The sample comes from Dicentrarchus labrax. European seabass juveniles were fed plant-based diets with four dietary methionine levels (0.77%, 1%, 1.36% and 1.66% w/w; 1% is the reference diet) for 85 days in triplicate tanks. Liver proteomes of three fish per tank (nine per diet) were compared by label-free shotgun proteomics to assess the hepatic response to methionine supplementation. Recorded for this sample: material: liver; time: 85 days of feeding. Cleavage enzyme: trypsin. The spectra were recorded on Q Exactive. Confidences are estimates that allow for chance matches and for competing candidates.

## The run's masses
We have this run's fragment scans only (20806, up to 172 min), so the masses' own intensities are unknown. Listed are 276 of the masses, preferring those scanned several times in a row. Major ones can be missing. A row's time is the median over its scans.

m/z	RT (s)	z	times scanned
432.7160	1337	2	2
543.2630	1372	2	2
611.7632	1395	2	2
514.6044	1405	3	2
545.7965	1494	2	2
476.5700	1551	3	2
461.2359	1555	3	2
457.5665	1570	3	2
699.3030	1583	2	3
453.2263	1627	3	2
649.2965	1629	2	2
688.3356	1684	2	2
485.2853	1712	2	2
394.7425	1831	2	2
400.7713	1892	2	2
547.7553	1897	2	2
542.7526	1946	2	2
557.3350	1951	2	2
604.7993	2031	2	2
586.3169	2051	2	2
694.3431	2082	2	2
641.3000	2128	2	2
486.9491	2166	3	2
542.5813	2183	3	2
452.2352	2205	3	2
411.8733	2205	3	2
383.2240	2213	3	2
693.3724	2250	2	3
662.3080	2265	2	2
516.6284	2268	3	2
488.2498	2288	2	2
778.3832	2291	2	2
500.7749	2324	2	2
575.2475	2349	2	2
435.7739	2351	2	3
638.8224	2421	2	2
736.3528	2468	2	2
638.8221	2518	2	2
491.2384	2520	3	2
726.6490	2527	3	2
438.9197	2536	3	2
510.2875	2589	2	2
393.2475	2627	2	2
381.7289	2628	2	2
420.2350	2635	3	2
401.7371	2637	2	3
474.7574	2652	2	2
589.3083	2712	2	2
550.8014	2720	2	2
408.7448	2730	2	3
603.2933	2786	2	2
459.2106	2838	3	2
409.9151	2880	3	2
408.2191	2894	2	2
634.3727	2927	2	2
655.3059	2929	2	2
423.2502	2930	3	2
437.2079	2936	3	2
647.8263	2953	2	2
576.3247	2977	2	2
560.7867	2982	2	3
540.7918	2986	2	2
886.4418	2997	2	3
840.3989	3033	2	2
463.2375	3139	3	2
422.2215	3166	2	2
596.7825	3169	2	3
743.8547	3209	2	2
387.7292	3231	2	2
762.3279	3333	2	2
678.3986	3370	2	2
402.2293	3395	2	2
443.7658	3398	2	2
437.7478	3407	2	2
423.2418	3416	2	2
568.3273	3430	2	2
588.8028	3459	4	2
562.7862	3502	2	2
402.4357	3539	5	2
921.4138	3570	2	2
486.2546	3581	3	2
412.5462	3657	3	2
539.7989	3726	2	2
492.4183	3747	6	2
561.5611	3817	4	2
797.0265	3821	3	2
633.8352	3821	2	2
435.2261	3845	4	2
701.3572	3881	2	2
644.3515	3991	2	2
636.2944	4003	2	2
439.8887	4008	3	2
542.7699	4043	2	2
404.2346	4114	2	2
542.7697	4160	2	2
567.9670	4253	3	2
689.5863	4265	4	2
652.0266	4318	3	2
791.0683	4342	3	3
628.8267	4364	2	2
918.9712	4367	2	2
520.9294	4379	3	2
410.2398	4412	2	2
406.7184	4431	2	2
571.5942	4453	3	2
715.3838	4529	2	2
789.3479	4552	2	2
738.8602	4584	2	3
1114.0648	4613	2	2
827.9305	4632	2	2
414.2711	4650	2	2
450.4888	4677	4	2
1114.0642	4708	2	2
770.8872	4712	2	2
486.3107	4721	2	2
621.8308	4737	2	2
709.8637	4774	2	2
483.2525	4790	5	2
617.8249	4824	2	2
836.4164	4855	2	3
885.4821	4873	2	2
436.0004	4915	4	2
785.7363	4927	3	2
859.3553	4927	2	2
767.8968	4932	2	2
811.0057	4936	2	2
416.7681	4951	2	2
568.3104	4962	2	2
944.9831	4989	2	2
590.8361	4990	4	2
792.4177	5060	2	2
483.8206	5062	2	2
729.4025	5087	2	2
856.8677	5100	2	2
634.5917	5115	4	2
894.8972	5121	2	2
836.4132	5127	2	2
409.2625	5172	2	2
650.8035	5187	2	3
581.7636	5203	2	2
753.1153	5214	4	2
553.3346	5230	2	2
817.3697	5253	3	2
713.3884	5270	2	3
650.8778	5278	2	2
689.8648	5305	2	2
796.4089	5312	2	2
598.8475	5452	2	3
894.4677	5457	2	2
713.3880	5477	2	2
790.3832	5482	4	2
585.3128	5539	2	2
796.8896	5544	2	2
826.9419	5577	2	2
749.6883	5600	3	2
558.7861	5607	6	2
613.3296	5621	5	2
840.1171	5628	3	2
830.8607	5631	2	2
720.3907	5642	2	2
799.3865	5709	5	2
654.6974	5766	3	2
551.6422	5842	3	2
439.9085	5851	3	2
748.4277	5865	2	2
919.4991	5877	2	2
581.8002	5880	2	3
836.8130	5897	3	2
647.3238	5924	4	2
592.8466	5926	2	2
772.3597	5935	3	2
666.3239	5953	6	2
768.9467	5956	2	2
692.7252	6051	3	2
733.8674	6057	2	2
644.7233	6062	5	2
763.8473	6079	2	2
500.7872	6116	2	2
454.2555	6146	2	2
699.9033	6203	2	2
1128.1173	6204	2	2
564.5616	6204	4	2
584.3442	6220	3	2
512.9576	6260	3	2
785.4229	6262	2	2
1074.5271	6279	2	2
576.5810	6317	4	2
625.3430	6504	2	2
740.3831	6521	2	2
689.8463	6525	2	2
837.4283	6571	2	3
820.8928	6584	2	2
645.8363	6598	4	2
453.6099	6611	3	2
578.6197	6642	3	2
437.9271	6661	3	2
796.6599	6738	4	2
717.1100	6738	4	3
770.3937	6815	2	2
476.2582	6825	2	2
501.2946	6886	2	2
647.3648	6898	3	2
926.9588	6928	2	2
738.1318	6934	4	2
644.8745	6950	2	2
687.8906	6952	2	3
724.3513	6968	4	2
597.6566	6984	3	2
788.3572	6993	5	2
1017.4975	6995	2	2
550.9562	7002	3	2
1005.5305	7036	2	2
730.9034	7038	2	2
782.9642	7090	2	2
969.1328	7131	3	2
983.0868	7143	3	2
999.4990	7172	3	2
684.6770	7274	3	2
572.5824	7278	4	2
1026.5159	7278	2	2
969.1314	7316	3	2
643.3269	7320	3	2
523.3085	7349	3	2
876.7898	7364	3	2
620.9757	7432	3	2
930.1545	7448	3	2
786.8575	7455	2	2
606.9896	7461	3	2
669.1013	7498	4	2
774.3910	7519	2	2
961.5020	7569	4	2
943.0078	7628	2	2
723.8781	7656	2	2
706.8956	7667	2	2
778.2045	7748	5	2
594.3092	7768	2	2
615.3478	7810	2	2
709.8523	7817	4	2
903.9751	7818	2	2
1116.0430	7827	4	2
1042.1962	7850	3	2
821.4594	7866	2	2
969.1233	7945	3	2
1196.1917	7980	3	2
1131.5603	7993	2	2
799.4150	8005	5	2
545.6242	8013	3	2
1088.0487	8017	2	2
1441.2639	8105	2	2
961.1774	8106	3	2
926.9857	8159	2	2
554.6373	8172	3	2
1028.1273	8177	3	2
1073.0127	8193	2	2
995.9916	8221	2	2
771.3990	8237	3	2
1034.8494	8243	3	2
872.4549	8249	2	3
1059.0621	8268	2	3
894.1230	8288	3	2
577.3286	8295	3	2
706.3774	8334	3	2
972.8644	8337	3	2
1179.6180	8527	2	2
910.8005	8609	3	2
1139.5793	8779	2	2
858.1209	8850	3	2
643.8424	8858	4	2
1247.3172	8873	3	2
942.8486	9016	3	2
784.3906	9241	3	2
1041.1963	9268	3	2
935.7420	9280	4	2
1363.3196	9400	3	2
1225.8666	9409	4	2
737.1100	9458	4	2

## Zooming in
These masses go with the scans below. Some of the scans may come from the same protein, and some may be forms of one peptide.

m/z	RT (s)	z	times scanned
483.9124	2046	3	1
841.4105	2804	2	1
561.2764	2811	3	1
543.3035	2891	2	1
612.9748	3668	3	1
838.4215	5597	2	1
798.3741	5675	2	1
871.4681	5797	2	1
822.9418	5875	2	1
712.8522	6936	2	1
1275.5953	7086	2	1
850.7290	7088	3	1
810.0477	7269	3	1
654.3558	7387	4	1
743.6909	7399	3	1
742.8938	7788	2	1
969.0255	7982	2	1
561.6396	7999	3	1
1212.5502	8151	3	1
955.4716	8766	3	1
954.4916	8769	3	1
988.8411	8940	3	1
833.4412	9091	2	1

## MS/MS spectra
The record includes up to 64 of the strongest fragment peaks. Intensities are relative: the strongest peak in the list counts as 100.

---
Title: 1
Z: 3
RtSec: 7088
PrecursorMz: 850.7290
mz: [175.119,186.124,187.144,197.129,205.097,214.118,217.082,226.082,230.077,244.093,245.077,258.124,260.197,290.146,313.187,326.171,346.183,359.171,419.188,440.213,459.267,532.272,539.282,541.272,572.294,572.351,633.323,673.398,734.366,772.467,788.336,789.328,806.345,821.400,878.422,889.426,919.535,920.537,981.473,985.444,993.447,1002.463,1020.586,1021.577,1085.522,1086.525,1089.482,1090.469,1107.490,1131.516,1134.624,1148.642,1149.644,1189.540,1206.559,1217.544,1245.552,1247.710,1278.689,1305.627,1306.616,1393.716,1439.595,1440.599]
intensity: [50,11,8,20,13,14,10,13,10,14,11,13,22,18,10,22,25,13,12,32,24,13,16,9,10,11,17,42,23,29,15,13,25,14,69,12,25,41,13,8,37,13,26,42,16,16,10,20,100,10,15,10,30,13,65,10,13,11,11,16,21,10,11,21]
Interpreted peaks: 175.12 [y1]; 186.12 [int. NV-CO]; 197.13 [int. PV]; 214.12 [int. NV]; 217.08 [int. ED-CO]; 226.08 [int. EN-H2O]; 230.08 [int. ND]; 244.09 [int. EN]; 245.08 [int. ED]; 258.12 [b2]; 290.15 [y2]; 313.19 [int. NVV]; 326.17 [int. PVE]; 359.17 [b3]; 419.19 [y3]; 440.21 [int. PVEN]; 532.27 [y4]; 539.28 [int. PVENV]; 633.32 [y5]; 734.37 [y6]; 788.34 [b7-H2O]; 806.35 [b7]; 821.40 [y7]; 878.42 [y8]; 985.44 [b9-NH3]; 993.45 [y9]; 1002.46 [b9]; 1089.48 [y10-H2O]; 1090.47 [y10-NH3]; 1107.49 [y10]; 1131.52 [b10]; 1189.54 [y11-NH3]; 1206.56 [y11]; 1245.55 [b11]; 1305.63 [y12]
Possible peptides:
1. WATANDFPVENVVNDGSTTLEDR (confident, 99%)
Probably mixed in: FGTDEQTFVTILGNR (2+), giving 205.10 [b2]; 346.18 [y3]; 459.27 [y4]; 572.35 [y5]; 673.40 [y6]; 772.47 [y7]; 919.54 [y8]; 1020.59 [y9]; 1148.64 [y10]

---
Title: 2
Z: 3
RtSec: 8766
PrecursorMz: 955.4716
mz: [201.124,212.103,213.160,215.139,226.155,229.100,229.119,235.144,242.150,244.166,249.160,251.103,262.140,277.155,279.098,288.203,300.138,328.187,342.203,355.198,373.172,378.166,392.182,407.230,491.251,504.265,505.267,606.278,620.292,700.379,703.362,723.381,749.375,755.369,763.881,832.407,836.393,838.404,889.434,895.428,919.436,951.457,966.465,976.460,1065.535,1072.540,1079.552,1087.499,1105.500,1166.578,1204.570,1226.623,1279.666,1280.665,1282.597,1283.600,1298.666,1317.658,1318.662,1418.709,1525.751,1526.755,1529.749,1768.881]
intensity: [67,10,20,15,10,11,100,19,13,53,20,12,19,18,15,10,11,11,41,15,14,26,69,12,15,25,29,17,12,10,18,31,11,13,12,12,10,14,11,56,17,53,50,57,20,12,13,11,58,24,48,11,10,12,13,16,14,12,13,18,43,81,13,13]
Interpreted peaks: 201.12 [a2]; 229.12 [b2]; 242.15 [int. AGL]; 262.14 [y2]; 342.20 [b3]; 373.17 [y3-H2O]; 504.27 [y4]; 703.36 [y6]; 832.41 [y7]; 889.43 [b8]; 919.44 [y8]; 976.46 [y9]; 1087.50 [y10-H2O]; 1105.50 [y10]; 1204.57 [y11]; 1317.66 [y12]; 1318.66 [b13]; 1418.71 [y13]; 1529.75 [b15-H2O]
Possible peptides:
1. VELSSLMETSAGLQTLVEGSEAQLEDK (confident, 99%)
Probably mixed in: LDYVDLYIVELPMAFKPGNEFYPK (3+), giving 244.17 [y2]; 392.18 [b3]; 407.23 [y3]; 491.25 [b4]; 606.28 [b5]; 951.46 [y8]; 1079.55 [y9]; 1226.62 [y10]; 1525.75 [y13]

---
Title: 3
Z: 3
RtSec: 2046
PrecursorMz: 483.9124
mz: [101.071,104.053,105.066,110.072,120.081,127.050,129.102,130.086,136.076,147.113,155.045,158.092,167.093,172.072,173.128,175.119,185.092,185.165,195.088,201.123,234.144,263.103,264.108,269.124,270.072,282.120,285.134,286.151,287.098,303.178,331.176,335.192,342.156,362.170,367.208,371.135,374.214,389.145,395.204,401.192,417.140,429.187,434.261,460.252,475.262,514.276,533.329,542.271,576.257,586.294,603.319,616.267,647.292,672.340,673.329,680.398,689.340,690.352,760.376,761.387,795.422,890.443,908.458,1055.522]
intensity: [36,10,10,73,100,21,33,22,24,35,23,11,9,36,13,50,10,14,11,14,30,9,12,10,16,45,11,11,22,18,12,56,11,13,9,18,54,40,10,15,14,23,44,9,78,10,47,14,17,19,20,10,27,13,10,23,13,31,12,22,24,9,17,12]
Interpreted peaks: 101.07 [immonium Q]; 110.07 [immonium H]; 120.08 [immonium F]; 158.09 [y1-NH3]; 167.09 [int. GH-CO]; 173.13 [a2]; 175.12 [y1]; 195.09 [int. GH]; 201.12 [b2]; 264.11 [int. SGH-H2O]; 282.12 [int. SGH]; 285.13 [int. HF]; 286.15 [y2-NH3]; 303.18 [y2]; 342.16 [int. GHF]; 367.21 [a4]; 374.21 [y3]; 395.20 [b4]; 429.19 [int. SGHF]; 475.26 [y4]; 514.28 [a5]; 542.27 [b5]; 586.29 [y5-NH3]; 603.32 [y5]; 672.34 [y6-H2O]; 673.33 [y6-NH3]; 689.34 [b6]; 690.35 [y6]; 760.38 [b7]; 761.39 [y7]; 890.44 [y8-H2O]; 908.46 [y8]; 1055.52 [y9]
Possible peptides:
1. ISGHFFASQTAQR (confident, 99%)

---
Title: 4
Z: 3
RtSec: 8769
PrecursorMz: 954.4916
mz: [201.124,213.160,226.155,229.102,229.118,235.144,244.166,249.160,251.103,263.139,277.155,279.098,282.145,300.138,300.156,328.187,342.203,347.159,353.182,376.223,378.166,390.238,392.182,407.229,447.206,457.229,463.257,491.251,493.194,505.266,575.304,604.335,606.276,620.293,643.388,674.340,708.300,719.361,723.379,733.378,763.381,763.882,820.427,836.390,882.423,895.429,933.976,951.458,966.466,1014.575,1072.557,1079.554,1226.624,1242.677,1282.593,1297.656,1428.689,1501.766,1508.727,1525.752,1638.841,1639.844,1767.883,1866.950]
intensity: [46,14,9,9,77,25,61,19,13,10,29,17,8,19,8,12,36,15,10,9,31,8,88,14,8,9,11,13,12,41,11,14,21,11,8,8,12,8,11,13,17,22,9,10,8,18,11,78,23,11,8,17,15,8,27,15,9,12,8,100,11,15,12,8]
Interpreted peaks: 201.12 [a2]; 213.16 [int. IV]; 226.16 [y2-H2O]; 229.10 [int. PM]; 229.12 [b2]; 235.14 [int. YV-CO]; 244.17 [y2]; 249.16 [int. LY-CO]; 251.10 [int. DY-CO]; 263.14 [int. YV]; 277.16 [int. LY]; 279.10 [int. DY]; 300.14 [int. PMA]; 328.19 [int. VDL]; 342.20 [int. IVE]; 376.22 [int. YIV]; 378.17 [int. DYV]; 390.24 [int. LYI]; 392.18 [b3]; 407.23 [y3]; 447.21 [int. PMAF]; 463.26 [a4]; 491.25 [b4]; 493.19 [int. DYVD]; 505.27 [int. DLYI]; 575.30 [int. PMAFK]; 606.28 [b5]; 708.30 [int. PGNEFY]; 719.36 [b6]; 763.38 [y13^2]; 763.88 [y13^2 13C]; 836.39 [y7-H2O]; 882.42 [b7]; 933.98 [y16^2]; 951.46 [y8]; 1079.55 [y9]; 1226.62 [y10]; 1297.66 [y11]; 1428.69 [y12]; 1508.73 [y13-NH3]; 1525.75 [y13]; 1638.84 [y14]; 1639.84 [y14 13C]; 1767.88 [y15]; 1866.95 [y16]
Possible peptides:
1. LDYVDLYIVELPMAFKPGNEFYPK (confident, 99%)

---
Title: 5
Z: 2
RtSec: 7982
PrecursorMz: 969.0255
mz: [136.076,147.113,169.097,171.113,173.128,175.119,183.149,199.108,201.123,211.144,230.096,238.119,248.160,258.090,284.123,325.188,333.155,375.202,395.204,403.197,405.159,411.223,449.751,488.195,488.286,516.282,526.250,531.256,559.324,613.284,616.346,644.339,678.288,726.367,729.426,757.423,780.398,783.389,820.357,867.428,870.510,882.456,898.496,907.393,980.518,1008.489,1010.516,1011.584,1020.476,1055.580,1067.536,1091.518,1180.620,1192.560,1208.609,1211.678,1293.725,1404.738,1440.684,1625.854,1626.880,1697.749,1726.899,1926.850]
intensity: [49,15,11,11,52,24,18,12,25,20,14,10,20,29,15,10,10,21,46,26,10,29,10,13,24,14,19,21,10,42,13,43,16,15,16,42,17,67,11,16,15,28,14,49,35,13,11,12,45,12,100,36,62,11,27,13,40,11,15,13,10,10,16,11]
Interpreted peaks: 136.08 [immonium Y]; 147.11 [y1]; 171.11 [int. IG]; 173.13 [int. LS-CO]; 183.15 [a2]; 199.11 [int. PT]; 201.12 [int. LS]; 211.14 [b2]; 248.16 [y2]; 333.16 [int. GFQ]; 403.20 [int. PTGF]; 411.22 [y3]; 488.29 [a5]; 516.28 [b5]; 526.25 [y4]; 531.26 [int. PTGFQ]; 613.28 [y5]; 616.35 [a6]; 644.34 [b6]; 726.37 [y6]; 729.43 [a7]; 757.42 [b7]; 783.39 [y7]; 870.51 [b8]; 882.46 [y8]; 1010.52 [y9]; 1055.58 [b10]; 1067.54 [y10]; 1180.62 [y11]; 1211.68 [b12]; 1404.74 [y13-NH3]; 1625.85 [y15]; 1726.90 [y16]
Possible peptides:
1. LPTGFQLIGQVGLSDYTK (confident, 99%)

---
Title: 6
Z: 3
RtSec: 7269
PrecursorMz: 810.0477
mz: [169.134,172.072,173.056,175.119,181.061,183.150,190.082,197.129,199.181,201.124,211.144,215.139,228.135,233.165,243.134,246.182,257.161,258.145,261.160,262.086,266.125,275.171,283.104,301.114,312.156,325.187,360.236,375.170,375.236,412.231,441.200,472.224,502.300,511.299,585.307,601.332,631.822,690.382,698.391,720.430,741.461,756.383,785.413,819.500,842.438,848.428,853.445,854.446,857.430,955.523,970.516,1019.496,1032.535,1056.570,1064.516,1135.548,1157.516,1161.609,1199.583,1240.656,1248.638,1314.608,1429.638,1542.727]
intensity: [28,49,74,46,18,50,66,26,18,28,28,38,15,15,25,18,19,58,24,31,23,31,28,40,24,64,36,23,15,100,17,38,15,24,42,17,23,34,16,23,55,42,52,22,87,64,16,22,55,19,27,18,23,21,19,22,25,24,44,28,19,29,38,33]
Interpreted peaks: no assignments
Possible peptides: not identified

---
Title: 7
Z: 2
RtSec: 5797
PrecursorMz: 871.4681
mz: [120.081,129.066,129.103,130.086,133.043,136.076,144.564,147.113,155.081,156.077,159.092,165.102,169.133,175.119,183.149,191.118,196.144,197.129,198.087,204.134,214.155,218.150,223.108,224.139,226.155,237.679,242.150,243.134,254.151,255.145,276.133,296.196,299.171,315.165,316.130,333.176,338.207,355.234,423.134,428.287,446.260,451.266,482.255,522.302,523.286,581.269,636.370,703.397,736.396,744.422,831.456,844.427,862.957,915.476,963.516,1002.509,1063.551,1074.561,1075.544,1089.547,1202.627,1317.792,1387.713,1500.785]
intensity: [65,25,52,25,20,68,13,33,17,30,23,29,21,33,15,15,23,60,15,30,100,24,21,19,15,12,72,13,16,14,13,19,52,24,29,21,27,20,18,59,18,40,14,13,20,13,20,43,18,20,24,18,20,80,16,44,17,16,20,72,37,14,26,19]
Interpreted peaks: 129.10 [y1-H2O]; 130.09 [y1-NH3]; 147.11 [y1]; 204.13 [y2]; 214.16 [a2]; 224.14 [b2-H2O]; 242.15 [b2]; 243.13 [int. LE]; 299.17 [int. IGQ]; 315.17 [y3-H2O]; 333.18 [y3]; 338.21 [b3-NH3]; 355.23 [b3]; 446.26 [y4]; 522.30 [b5-H2O]; 523.29 [b5-NH3]; 636.37 [b6-NH3]; 703.40 [y7]; 862.96 [p-NH3^2]; 915.48 [y9]; 1002.51 [y10]; 1089.55 [y11]; 1202.63 [y12]; 1387.71 [y14]; 1500.79 [y15]
Possible peptides:
1. QIIGQLSSPDGSLLEGK (confident, 99%)

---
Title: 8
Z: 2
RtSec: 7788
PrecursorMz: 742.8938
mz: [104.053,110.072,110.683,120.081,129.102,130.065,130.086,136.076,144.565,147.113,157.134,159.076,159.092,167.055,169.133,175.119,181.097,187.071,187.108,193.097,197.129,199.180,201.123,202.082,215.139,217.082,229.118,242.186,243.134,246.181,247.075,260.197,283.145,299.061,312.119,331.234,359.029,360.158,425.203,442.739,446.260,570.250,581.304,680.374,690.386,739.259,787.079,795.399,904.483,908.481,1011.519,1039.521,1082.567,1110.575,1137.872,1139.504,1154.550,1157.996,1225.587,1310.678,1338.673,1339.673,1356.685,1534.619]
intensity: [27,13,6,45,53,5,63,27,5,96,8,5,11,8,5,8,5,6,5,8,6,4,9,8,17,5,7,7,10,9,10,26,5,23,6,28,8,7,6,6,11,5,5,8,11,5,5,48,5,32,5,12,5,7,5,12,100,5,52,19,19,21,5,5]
Interpreted peaks: 104.05 [immonium M]; 129.10 [y1-H2O]; 130.09 [y1-NH3]; 147.11 [y1]; 159.08 [int. DA-CO]; 187.07 [int. DA]; 201.12 [int. DL-CO]; 229.12 [int. DL]; 242.19 [y2-H2O]; 247.08 [int. MD]; 260.20 [y2]; 312.12 [b3]; 331.23 [y3]; 360.16 [int. DLM]; 425.20 [b4]; 446.26 [y4]; 581.30 [b5]; 680.37 [b6]; 690.39 [y6]; 795.40 [b7]; 904.48 [y8]; 908.48 [b8]; 1039.52 [b9]; 1154.55 [b10]; 1225.59 [b11]; 1310.68 [a12]; 1338.67 [b12]; 1339.67 [b12 13C]
Possible peptides:
1. [-17.0265]-QEALRVDLMDALK (confident, 99%)

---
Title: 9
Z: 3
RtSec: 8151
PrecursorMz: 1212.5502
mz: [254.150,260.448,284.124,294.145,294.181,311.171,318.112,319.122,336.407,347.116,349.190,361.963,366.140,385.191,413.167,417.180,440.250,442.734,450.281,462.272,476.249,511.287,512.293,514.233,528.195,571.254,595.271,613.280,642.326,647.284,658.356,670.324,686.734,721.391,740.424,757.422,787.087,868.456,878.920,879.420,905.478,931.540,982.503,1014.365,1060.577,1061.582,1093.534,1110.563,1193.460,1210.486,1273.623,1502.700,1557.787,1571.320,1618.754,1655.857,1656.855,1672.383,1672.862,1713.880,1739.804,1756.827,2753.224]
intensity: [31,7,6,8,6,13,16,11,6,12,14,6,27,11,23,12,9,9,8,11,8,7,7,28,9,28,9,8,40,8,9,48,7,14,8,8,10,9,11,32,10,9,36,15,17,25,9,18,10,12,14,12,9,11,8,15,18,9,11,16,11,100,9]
Interpreted peaks: 254.15 [int. VPG]; 294.18 [int. PVP]; 311.17 [int. NPV]; 318.11 [int. MEG]; 319.12 [a2]; 347.12 [b2]; 349.19 [y3]; 385.19 [int. PGVM]; 417.18 [int. GVME]; 462.27 [y4]; 514.23 [int. PGVME]; 571.25 [int. PGVMEG]; 721.39 [y7]; 868.46 [y8]; 878.92 [y17^2]; 982.50 [y10]; 1014.37 [b8]; 1093.53 [y11-NH3]; 1110.56 [y11]; 1193.46 [b10-NH3]; 1210.49 [b10]; 1273.62 [y12]; 1739.80 [y17-NH3]; 1756.83 [y17]
Possible peptides:
1. C[+57.0215]WSSDTYNPVPGVMEGVPSANNYQGGFGTTLMAK (fairly confident, 90%)

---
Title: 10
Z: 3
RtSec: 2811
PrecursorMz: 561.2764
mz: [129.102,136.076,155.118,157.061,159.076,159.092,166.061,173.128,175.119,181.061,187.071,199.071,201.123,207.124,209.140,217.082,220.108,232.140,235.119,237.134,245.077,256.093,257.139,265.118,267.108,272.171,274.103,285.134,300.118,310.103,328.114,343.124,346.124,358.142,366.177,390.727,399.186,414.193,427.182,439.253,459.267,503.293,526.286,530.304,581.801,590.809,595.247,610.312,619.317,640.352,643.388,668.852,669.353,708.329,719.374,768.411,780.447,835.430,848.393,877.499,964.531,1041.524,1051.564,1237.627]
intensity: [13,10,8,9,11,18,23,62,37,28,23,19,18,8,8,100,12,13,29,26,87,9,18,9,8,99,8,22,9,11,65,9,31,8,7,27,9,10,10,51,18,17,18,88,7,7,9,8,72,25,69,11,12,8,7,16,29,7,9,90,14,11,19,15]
Interpreted peaks: 159.08 [int. GE-CO]; 173.13 [int. TV-CO]; 175.12 [y1]; 187.07 [int. GE]; 201.12 [int. TV]; 207.12 [int. PH-CO]; 217.08 [a2]; 232.14 [y2]; 235.12 [int. PH]; 245.08 [b2]; 256.09 [int. GES-H2O]; 257.14 [y5-NH3^2]; 274.10 [int. GES]; 328.11 [b3-H2O]; 346.12 [b3]; 390.73 [y7^2]; 427.18 [b4-H2O]; 439.25 [y8^2]; 459.27 [y4]; 526.29 [y10^2]; 530.30 [y5]; 581.80 [y11-H2O^2]; 590.81 [y11^2]; 610.31 [y12-H2O^2]; 619.32 [y12^2]; 643.39 [y6]; 668.85 [y13^2]; 669.35 [y13^2 13C]; 719.37 [y14^2]; 780.45 [y7]; 877.50 [y8]; 964.53 [y9]; 1051.56 [y10]; 1237.63 [y12]
Possible peptides:
1. DETVGESSPHIANIGR (confident, 99%)

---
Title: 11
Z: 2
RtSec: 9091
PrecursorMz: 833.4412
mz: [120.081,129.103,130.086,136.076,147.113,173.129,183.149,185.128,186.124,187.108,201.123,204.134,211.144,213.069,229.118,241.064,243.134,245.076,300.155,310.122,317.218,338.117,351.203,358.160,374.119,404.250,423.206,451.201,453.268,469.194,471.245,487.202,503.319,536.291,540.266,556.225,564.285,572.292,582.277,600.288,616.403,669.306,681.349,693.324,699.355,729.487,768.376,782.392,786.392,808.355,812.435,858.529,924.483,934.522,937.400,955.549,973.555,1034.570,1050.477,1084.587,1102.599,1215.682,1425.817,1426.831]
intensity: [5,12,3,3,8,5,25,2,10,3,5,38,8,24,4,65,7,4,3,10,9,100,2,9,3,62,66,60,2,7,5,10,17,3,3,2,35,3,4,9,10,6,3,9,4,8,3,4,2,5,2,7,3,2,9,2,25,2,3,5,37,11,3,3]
Interpreted peaks: 129.10 [y1-H2O]; 130.09 [y1-NH3]; 147.11 [y1]; 173.13 [int. SI-CO]; 183.15 [int. PL-CO]; 186.12 [y2-H2O]; 187.11 [y2-NH3]; 201.12 [int. SI]; 204.13 [y2]; 211.14 [int. PL]; 213.07 [a2]; 241.06 [b2]; 243.13 [int. LE]; 245.08 [int. ED]; 310.12 [a3]; 317.22 [y3]; 338.12 [b3]; 358.16 [int. LED]; 374.12 [int. EDE]; 404.25 [y4]; 423.21 [a4]; 451.20 [b4]; 453.27 [int. PLLE]; 471.25 [int. LLED]; 487.20 [int. LEDE]; 503.32 [y5]; 536.29 [a5]; 564.29 [b5]; 616.40 [y6]; 693.32 [b6]; 729.49 [y7]; 808.36 [b7]; 858.53 [y8]; 937.40 [b8]; 955.55 [y9-H2O]; 973.56 [y9]; 1050.48 [b9]; 1084.59 [y10-H2O]; 1102.60 [y10]; 1215.68 [y11]; 1425.82 [y13]; 1426.83 [y13 13C]
Possible peptides:
1. C[+39.9949]PPLLEDELLVSIGK (leaning, 75%)
2. anything else (doubtful, 25%)

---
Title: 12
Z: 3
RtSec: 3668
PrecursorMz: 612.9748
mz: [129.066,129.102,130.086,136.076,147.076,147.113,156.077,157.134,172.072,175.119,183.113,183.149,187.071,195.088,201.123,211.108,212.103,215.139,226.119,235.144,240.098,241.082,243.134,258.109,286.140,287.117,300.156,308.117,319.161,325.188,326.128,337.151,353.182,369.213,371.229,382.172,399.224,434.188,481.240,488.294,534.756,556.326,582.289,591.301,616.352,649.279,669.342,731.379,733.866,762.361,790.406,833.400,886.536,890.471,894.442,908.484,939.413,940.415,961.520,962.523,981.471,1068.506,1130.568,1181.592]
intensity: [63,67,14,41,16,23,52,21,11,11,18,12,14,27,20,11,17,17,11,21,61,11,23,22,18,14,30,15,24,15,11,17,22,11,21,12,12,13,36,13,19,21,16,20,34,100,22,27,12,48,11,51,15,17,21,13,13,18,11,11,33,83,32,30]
Interpreted peaks: 129.10 [y1-H2O]; 130.09 [y1-NH3]; 136.08 [immonium Y]; 147.11 [y1]; 240.10 [b2-H2O]; 241.08 [b2-NH3]; 258.11 [b2]; 286.14 [int. EGV]; 300.16 [int. LEG]; 353.18 [b3-H2O]; 399.22 [int. LEGV]; 488.29 [y4]; 534.76 [y9^2]; 582.29 [y10-H2O^2]; 591.30 [y10^2]; 616.35 [y5]; 669.34 [y12^2]; 731.38 [y6]; 733.87 [y13^2]; 790.41 [y14^2]; 894.44 [y7]; 981.47 [y8]; 1068.51 [y9]; 1181.59 [y10]
Possible peptides:
1. EQLEGVISSYDQANRK (confident, 99%)

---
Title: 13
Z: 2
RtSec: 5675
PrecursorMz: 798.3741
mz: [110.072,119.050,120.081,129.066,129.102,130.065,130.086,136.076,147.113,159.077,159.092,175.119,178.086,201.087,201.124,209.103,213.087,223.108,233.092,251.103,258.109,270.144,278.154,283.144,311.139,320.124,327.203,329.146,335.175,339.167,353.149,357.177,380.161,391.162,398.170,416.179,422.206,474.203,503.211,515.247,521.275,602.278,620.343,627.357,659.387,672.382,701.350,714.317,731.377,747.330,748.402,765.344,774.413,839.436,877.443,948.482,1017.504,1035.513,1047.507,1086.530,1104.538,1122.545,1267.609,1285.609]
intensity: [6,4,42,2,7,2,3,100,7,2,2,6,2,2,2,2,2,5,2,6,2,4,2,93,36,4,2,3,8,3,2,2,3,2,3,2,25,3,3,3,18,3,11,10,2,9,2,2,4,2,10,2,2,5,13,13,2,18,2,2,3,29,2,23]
Interpreted peaks: 120.08 [immonium F]; 129.10 [y1-H2O]; 130.09 [y1-NH3]; 136.08 [immonium Y]; 147.11 [y1]; 159.08 [int. SA]; 201.09 [int. AE]; 223.11 [int. YS-CO]; 233.09 [int. YS-H2O]; 251.10 [int. YS]; 258.11 [int. EQ]; 278.15 [y2]; 283.14 [a2]; 311.14 [b2]; 327.20 [int. QVV]; 329.15 [int. AEQ]; 335.18 [y3]; 339.17 [int. EQV-H2O]; 357.18 [int. EQV]; 380.16 [int. FYS-H2O]; 398.17 [int. FYS]; 416.18 [int. SAEQ]; 422.21 [y4]; 474.20 [b3]; 521.28 [y5]; 620.34 [y6]; 731.38 [y7-NH3]; 748.40 [y7]; 877.44 [y8]; 948.48 [y9]; 1017.50 [y10-H2O]; 1035.51 [y10]; 1104.54 [y11-H2O]; 1122.55 [y11]; 1267.61 [y12-H2O]; 1285.61 [y12]
Possible peptides:
1. YFYSSAEQVVSGMK (confident, 99%)

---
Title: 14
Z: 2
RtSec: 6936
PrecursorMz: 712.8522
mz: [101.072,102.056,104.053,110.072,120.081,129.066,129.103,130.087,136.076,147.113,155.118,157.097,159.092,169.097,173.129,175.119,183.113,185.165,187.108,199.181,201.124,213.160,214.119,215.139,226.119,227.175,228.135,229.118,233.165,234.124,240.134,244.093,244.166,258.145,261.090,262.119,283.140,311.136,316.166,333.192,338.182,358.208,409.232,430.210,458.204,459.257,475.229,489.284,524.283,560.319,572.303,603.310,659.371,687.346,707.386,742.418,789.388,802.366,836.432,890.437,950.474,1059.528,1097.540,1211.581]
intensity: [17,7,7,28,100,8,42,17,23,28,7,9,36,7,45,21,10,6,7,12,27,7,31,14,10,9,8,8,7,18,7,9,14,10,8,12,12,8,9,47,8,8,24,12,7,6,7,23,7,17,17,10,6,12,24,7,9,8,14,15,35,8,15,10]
Interpreted peaks: 101.07 [int. AG-CO]; 102.06 [immonium E]; 120.08 [immonium F]; 129.07 [int. AG]; 129.10 [y1-H2O]; 130.09 [y1-NH3]; 147.11 [y1]; 157.10 [int. GV]; 159.09 [immonium W]; 214.12 [b3]; 228.14 [int. AGV]; 234.12 [int. NF-CO]; 244.09 [int. NE]; 262.12 [int. NF]; 311.14 [b4-NH3]; 316.17 [y2-NH3]; 333.19 [y2]; 458.20 [b5-NH3]; 475.23 [b5]; 489.28 [y4]; 560.32 [y5]; 707.39 [y6]; 836.43 [y7]; 950.47 [y8]; 1097.54 [y9]; 1211.58 [y10]
Possible peptides:
1. GGVNFNEFAGVWK (confident, 99%)

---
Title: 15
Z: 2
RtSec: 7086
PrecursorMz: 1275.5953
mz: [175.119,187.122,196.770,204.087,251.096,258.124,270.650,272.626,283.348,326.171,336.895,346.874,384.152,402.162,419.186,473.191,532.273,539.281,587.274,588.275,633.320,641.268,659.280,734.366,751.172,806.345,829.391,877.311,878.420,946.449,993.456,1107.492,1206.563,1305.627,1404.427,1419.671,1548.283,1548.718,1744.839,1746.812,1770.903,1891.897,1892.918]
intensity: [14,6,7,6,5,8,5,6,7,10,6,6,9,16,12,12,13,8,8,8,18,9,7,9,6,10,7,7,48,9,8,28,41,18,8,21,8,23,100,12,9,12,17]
Same neutral mass as scan 1, at another charge and at about the same time. Recurring here: scan 1's y4, y5, y6, y8, y9, y10, y11 and y12.
Interpreted peaks: 175.12 [y1]; 258.12 [b2]; 326.17 [int. PVE]; 402.16 [y3-NH3]; 419.19 [y3]; 532.27 [y4]; 539.28 [int. PVENV]; 633.32 [y5]; 641.27 [b6-H2O]; 659.28 [b6]; 734.37 [y6]; 806.35 [b7]; 878.42 [y8]; 946.45 [y17^2]; 993.46 [y9]; 1107.49 [y10]; 1206.56 [y11]; 1305.63 [y12]; 1419.67 [y13]; 1548.72 [y14]; 1744.84 [y16]; 1891.90 [y17]
Possible peptides:
1. WATANDFPVENVVNDGSTTLEDR (confident, 99%)

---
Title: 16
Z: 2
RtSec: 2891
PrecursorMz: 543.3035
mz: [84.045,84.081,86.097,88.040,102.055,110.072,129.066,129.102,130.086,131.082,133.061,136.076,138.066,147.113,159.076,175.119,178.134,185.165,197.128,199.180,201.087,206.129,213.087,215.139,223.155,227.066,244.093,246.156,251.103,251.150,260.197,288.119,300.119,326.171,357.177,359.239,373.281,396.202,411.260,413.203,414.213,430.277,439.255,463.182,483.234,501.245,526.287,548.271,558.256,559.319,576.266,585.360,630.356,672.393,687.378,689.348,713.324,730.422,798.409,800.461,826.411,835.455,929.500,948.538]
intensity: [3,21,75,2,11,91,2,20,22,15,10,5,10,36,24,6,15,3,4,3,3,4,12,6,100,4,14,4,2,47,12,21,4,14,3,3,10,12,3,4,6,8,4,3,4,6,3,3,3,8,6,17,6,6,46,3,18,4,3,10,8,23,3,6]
Interpreted peaks: 84.08 [immonium K-NH3]; 86.10 [immonium L/I]; 88.04 [immonium D]; 110.07 [immonium H]; 129.10 [y1-H2O]; 130.09 [y1-NH3]; 136.08 [immonium Y]; 147.11 [y1]; 213.09 [int. PD]; 223.16 [a2]; 251.10 [int. YS]; 251.15 [b2]; 260.20 [y2]; 300.12 [int. SPD]; 326.17 [int. PDL]; 373.28 [y3]; 396.20 [b3-H2O]; 413.20 [int. SPDL]; 414.21 [b3]; 439.26 [int. PDLL]; 463.18 [int. YSPD]; 483.23 [b4-H2O]; 501.25 [b4]; 585.36 [y5]; 672.39 [y6]; 713.32 [b6]; 798.41 [a7]; 826.41 [b7]; 835.46 [y7]; 948.54 [y8]
Possible peptides:
1. HIYSPDLLK (confident, 99%)
Probably mixed in: SAEIGAEALAR (2+), giving 159.08 [b2]; 175.12 [y1]; 246.16 [y2]; 288.12 [b3]; 359.24 [y3]; 430.28 [y4]; 559.32 [y5]; 630.36 [y6]; 687.38 [y7]; 800.46 [y8]; 929.50 [y9]

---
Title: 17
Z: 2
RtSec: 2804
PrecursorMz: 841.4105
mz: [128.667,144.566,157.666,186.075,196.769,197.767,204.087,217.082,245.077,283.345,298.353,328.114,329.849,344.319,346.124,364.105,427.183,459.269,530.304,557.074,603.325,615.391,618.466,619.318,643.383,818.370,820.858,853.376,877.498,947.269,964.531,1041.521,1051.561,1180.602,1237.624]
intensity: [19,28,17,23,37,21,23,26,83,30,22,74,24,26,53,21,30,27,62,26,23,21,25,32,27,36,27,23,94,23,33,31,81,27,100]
The same neutral mass as scan 10, in a different charge state and at about the same time. Recurring here: scan 10's y4, y5, y6, y8, y9, y10, y12 and y12^2.
Interpreted peaks: 217.08 [a2]; 245.08 [b2]; 328.11 [b3-H2O]; 346.12 [b3]; 427.18 [b4-H2O]; 459.27 [y4]; 530.30 [y5]; 619.32 [y12^2]; 643.38 [y6]; 877.50 [y8]; 964.53 [y9]; 1051.56 [y10]; 1180.60 [y11]; 1237.62 [y12]
Possible peptides:
1. DETVGESSPHIANIGR (confident, 99%)

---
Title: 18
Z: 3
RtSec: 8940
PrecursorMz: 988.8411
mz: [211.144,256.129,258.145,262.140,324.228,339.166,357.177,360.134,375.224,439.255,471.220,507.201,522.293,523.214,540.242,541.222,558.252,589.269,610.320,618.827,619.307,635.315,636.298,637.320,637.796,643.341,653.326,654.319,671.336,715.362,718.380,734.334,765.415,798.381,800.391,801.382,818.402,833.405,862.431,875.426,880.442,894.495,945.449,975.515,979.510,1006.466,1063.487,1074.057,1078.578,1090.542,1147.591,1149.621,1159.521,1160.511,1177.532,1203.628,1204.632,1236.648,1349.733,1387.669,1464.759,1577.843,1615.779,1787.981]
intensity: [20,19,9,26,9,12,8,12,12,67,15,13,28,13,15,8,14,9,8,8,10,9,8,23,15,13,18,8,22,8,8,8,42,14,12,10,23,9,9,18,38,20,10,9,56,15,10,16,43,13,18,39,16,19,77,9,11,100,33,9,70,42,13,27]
Interpreted peaks: no assignments
Possible peptides: no reliable match

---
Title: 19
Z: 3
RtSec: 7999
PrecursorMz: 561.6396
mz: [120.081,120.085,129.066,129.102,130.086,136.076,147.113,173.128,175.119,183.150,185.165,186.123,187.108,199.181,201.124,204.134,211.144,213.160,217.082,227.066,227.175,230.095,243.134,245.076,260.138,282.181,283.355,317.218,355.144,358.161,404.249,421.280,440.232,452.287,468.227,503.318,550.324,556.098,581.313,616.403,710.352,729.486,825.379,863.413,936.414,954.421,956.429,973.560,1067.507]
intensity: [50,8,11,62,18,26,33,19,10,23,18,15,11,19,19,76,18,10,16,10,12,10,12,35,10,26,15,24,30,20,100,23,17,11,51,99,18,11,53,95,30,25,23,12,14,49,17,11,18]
Interpreted peaks: 129.10 [y1-H2O]; 130.09 [y1-NH3]; 147.11 [y1]; 173.13 [int. SI-CO]; 183.15 [int. PL-CO]; 185.17 [int. LV-CO]; 186.12 [y2-H2O]; 187.11 [y2-NH3]; 199.18 [int. LL-CO]; 201.12 [int. SI]; 204.13 [y2]; 211.14 [int. PL]; 213.16 [int. LV]; 217.08 [int. ED-CO]; 227.07 [int. ED-H2O]; 227.18 [int. LL]; 230.10 [a2]; 243.13 [int. LE]; 245.08 [int. ED]; 317.22 [y3]; 355.14 [b3]; 358.16 [int. LED]; 404.25 [y4]; 421.28 [int. PPLL]; 440.23 [a4]; 468.23 [b4]; 503.32 [y5]; 550.32 [int. PPLLE]; 581.31 [b5]; 616.40 [y6]; 710.35 [b6]; 729.49 [y7]; 825.38 [b7]; 936.41 [b8-H2O]; 954.42 [b8]; 973.56 [y9]; 1067.51 [b9]
Possible peptides:
1. C[+57.0215]PPLLEDELLVSIGK (fairly confident, 95%)

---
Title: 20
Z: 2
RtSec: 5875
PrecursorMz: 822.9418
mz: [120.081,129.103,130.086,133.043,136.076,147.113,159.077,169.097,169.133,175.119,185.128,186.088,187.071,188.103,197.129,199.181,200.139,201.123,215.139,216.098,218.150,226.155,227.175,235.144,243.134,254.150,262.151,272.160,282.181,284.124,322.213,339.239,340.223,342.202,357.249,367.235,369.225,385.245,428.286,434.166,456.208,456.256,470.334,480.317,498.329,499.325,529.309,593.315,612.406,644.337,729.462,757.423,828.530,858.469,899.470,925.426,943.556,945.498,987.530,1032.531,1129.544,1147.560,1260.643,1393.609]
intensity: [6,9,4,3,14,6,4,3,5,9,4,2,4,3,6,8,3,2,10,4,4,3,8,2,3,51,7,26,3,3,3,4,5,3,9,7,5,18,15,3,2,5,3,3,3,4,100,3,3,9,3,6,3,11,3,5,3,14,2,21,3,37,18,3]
Interpreted peaks: 159.08 [b2]; 169.10 [int. PA]; 175.12 [y1]; 197.13 [int. TL-H2O]; 199.18 [int. LL-CO]; 215.14 [int. TL]; 227.18 [int. LL]; 254.15 [b3-H2O]; 262.15 [y2]; 272.16 [b3]; 284.12 [int. DPA]; 342.20 [int. LID]; 357.25 [a4]; 367.24 [b4-H2O]; 385.25 [b4]; 470.33 [a5]; 480.32 [b5-H2O]; 498.33 [b5]; 529.31 [y5]; 644.34 [y6]; 757.42 [y7]; 858.47 [y8]; 945.50 [y9]; 1032.53 [y10]; 1129.54 [y11-H2O]; 1147.56 [y11]; 1260.64 [y12]
Possible peptides:
1. GTLLIDSSTIDPAVSR (confident, 99%)

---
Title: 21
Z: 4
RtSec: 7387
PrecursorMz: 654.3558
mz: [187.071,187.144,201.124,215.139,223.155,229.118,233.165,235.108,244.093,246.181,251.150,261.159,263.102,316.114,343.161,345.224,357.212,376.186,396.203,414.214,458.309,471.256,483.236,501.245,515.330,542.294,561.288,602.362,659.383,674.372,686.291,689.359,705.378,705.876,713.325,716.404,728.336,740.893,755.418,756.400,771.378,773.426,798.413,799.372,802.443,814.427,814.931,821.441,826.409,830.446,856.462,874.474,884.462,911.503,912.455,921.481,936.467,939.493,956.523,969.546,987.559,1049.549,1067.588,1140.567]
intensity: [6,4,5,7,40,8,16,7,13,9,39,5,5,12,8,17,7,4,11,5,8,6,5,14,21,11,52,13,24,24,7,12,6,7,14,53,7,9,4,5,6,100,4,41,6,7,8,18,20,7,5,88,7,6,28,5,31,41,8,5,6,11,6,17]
Relative to scan 16, the neutral mass is about 1528.80 Da heavier. Recurring here: that scan's b2, b3, b4, b6 and b7.
Interpreted peaks: 187.14 [int. IT-CO]; 201.12 [int. DL-CO]; 215.14 [int. IT]; 223.16 [a2]; 229.12 [int. DL]; 233.17 [int. FI-CO]; 244.09 [int. DQ]; 251.15 [b2]; 261.16 [int. FI]; 343.16 [int. DQV]; 345.22 [y3]; 357.21 [int. LKD]; 396.20 [b3-H2O]; 414.21 [b3]; 458.31 [y4]; 471.26 [int. KDQV]; 483.24 [b4-H2O]; 501.25 [b4]; 515.33 [y5]; 602.36 [y6]; 659.38 [y7]; 705.38 [b12^2]; 705.88 [b12^2 13C]; 713.33 [b6]; 716.40 [y8]; 740.89 [b13^2]; 755.42 [y9-H2O]; 756.40 [y9-NH3]; 773.43 [y9]; 798.41 [a7]; 814.43 [b14^2]; 814.93 [b14^2 13C]; 826.41 [b7]; 856.46 [y10-H2O]; 874.47 [y10]; 911.50 [a8]; 939.49 [b8]; 969.55 [y11-H2O]; 987.56 [y11]; 1067.59 [b9]
Possible peptides:
1. HIYSPDLLKDQVAFITGGGSGIGLR (confident, 99%)

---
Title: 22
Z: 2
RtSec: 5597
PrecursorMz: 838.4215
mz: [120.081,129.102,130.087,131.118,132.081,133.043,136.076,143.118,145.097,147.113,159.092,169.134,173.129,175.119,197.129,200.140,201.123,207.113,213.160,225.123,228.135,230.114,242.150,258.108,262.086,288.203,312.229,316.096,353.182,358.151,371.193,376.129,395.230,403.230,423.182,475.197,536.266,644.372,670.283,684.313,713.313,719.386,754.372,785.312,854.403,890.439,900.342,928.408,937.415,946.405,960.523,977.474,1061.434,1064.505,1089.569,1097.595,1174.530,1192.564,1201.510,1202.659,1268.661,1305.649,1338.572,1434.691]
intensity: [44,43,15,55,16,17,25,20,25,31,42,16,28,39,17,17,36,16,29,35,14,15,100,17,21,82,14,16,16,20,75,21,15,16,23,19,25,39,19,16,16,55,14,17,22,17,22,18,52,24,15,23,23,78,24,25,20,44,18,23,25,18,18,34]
Interpreted peaks: 175.12 [y1]; 225.12 [b2-NH3]; 242.15 [b2]; 288.20 [y2]; 353.18 [b3-H2O]; 371.19 [b3]; 403.23 [y3]; 644.37 [y5]; 890.44 [y7]; 977.47 [y8]; 1064.51 [y9]; 1192.56 [y10]; 1305.65 [y11]; 1434.69 [y12]
Possible peptides:
1. LQELQSSMDQLDLR (confident, 99%)

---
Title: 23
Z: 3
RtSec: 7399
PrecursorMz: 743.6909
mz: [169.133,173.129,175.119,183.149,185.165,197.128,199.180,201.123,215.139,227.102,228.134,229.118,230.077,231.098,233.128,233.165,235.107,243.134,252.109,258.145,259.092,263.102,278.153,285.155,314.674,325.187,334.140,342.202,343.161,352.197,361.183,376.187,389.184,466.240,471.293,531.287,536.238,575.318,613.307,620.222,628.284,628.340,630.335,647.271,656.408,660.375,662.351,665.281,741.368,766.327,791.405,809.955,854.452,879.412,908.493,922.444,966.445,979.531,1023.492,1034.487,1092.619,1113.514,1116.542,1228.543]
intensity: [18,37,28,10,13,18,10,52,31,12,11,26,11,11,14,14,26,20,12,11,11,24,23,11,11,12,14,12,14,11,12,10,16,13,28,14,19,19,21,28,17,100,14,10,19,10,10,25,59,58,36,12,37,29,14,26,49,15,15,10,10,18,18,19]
Interpreted peaks: 197.13 [b2-H2O]; 215.14 [b2]; 278.15 [y2]; 352.20 [b3]; 376.19 [int. IFD]; 389.18 [y3-H2O]; 466.24 [b4]; 536.24 [y4]; 613.31 [b5]; 647.27 [y5-H2O]; 665.28 [y5]; 741.37 [b6]; 766.33 [y6]; 854.45 [b7]; 879.41 [y7]; 966.45 [y8]; 1113.51 [y9]; 1116.54 [b9]; 1228.54 [y10]
Possible peptides:
1. ITHNFQIFDFSLTEEEMK (confident, 99%)

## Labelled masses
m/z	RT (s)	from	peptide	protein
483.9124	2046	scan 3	ISGHFFASQTAQR	igf2bp2a
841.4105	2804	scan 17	DETVGESSPHIANIGR	capzb
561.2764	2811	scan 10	DETVGESSPHIANIGR	capzb
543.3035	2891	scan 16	HIYSPDLLK	decr2
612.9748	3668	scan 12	EQLEGVISSYDQANRK	calcoco2
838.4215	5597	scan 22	LQELQSSMDQLDLR	utrn
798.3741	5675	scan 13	YFYSSAEQVVSGMK	txndc12
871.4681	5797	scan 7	QIIGQLSSPDGSLLEGK	utrn
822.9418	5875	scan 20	GTLLIDSSTIDPAVSR	a variant or close relative of hibadhb
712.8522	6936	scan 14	GGVNFNEFAGVWK	PDCD6
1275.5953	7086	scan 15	WATANDFPVENVVNDGSTTLEDR	Glucuronokinase with putative uridyl pyrophosphorylase (A0A8C4DY47)
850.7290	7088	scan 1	WATANDFPVENVVNDGSTTLEDR	Glucuronokinase with putative uridyl pyrophosphorylase (A0A8C4DY47)
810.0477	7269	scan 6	unassigned	-
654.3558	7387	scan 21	HIYSPDLLKDQVAFITGGGSGIGLR	decr2
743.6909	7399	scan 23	ITHNFQIFDFSLTEEEMK	NADP-dependent oxidoreductase domain-containing protein (A0A8C4NWF5)
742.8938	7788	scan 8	[-17.0265]-QEALRVDLMDALK	capzb
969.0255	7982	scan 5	LPTGFQLIGQVGLSDYTK	Glucuronokinase with putative uridyl pyrophosphorylase (A0A8C4DY47)
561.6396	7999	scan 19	C[+57.0215]PPLLEDELLVSIGK	NADP-dependent oxidoreductase domain-containing protein (A0A8C4NWF5)
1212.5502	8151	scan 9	C[+57.0215]WSSDTYNPVPGVMEGVPSANNYQGGFGTTLMAK	a variant or close relative of hibadhb
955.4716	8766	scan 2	VELSSLMETSAGLQTLVEGSEAQLEDK	utrn
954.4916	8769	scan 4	LDYVDLYIVELPMAFKPGNEFYPK	NADP-dependent oxidoreductase domain-containing protein (A0A8C4NWF5)
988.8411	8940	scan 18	unassigned	-
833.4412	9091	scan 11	C[+39.9949]PPLLEDELLVSIGK (uncertain)	NADP-dependent oxidoreductase domain-containing protein (A0A8C4NWF5), if the peptide is right

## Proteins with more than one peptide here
- Scans 1, 5 and 15: 2 peptides of Glucuronokinase with putative uridyl pyrophosphorylase (A0A8C4DY47). These scans cover residues 77-99 and 234-251 of its 597 residues.
- Scans 2, 7 and 22: 3 peptides of Utrophin (utrn, A0A8C4ESG3). These scans cover residues 1580-1606, 2067-2083 and 2820-2833 of its 3546 residues.
- Scans 4, 19 and 23: 3 peptides of NADP-dependent oxidoreductase domain-containing protein (LOC127353522, A0A8C4NWF5). These scans cover residues 111-134, 235-249 and 280-297 of its 341 residues. Scan 11 may belong here too.
- Scans 8, 10 and 17: 2 peptides of F-actin-capping protein subunit beta (capzb, A0A8C4EBM5). These scans cover residues 217-232 and 272-284 of its 289 residues.
- Scans 9 and 20: 2 peptides of 3-hydroxyisobutyrate dehydrogenase (hibadhb, A0A8C4NN06) or of its close relatives.
- Scans 16 and 21: 2 peptides of Peroxisomal 2,4-dienoyl-CoA reductase [(3E)-enoyl-CoA-producing] (decr2, A0A8C4GJ35). These scans cover residues 26-50 of its 300 residues.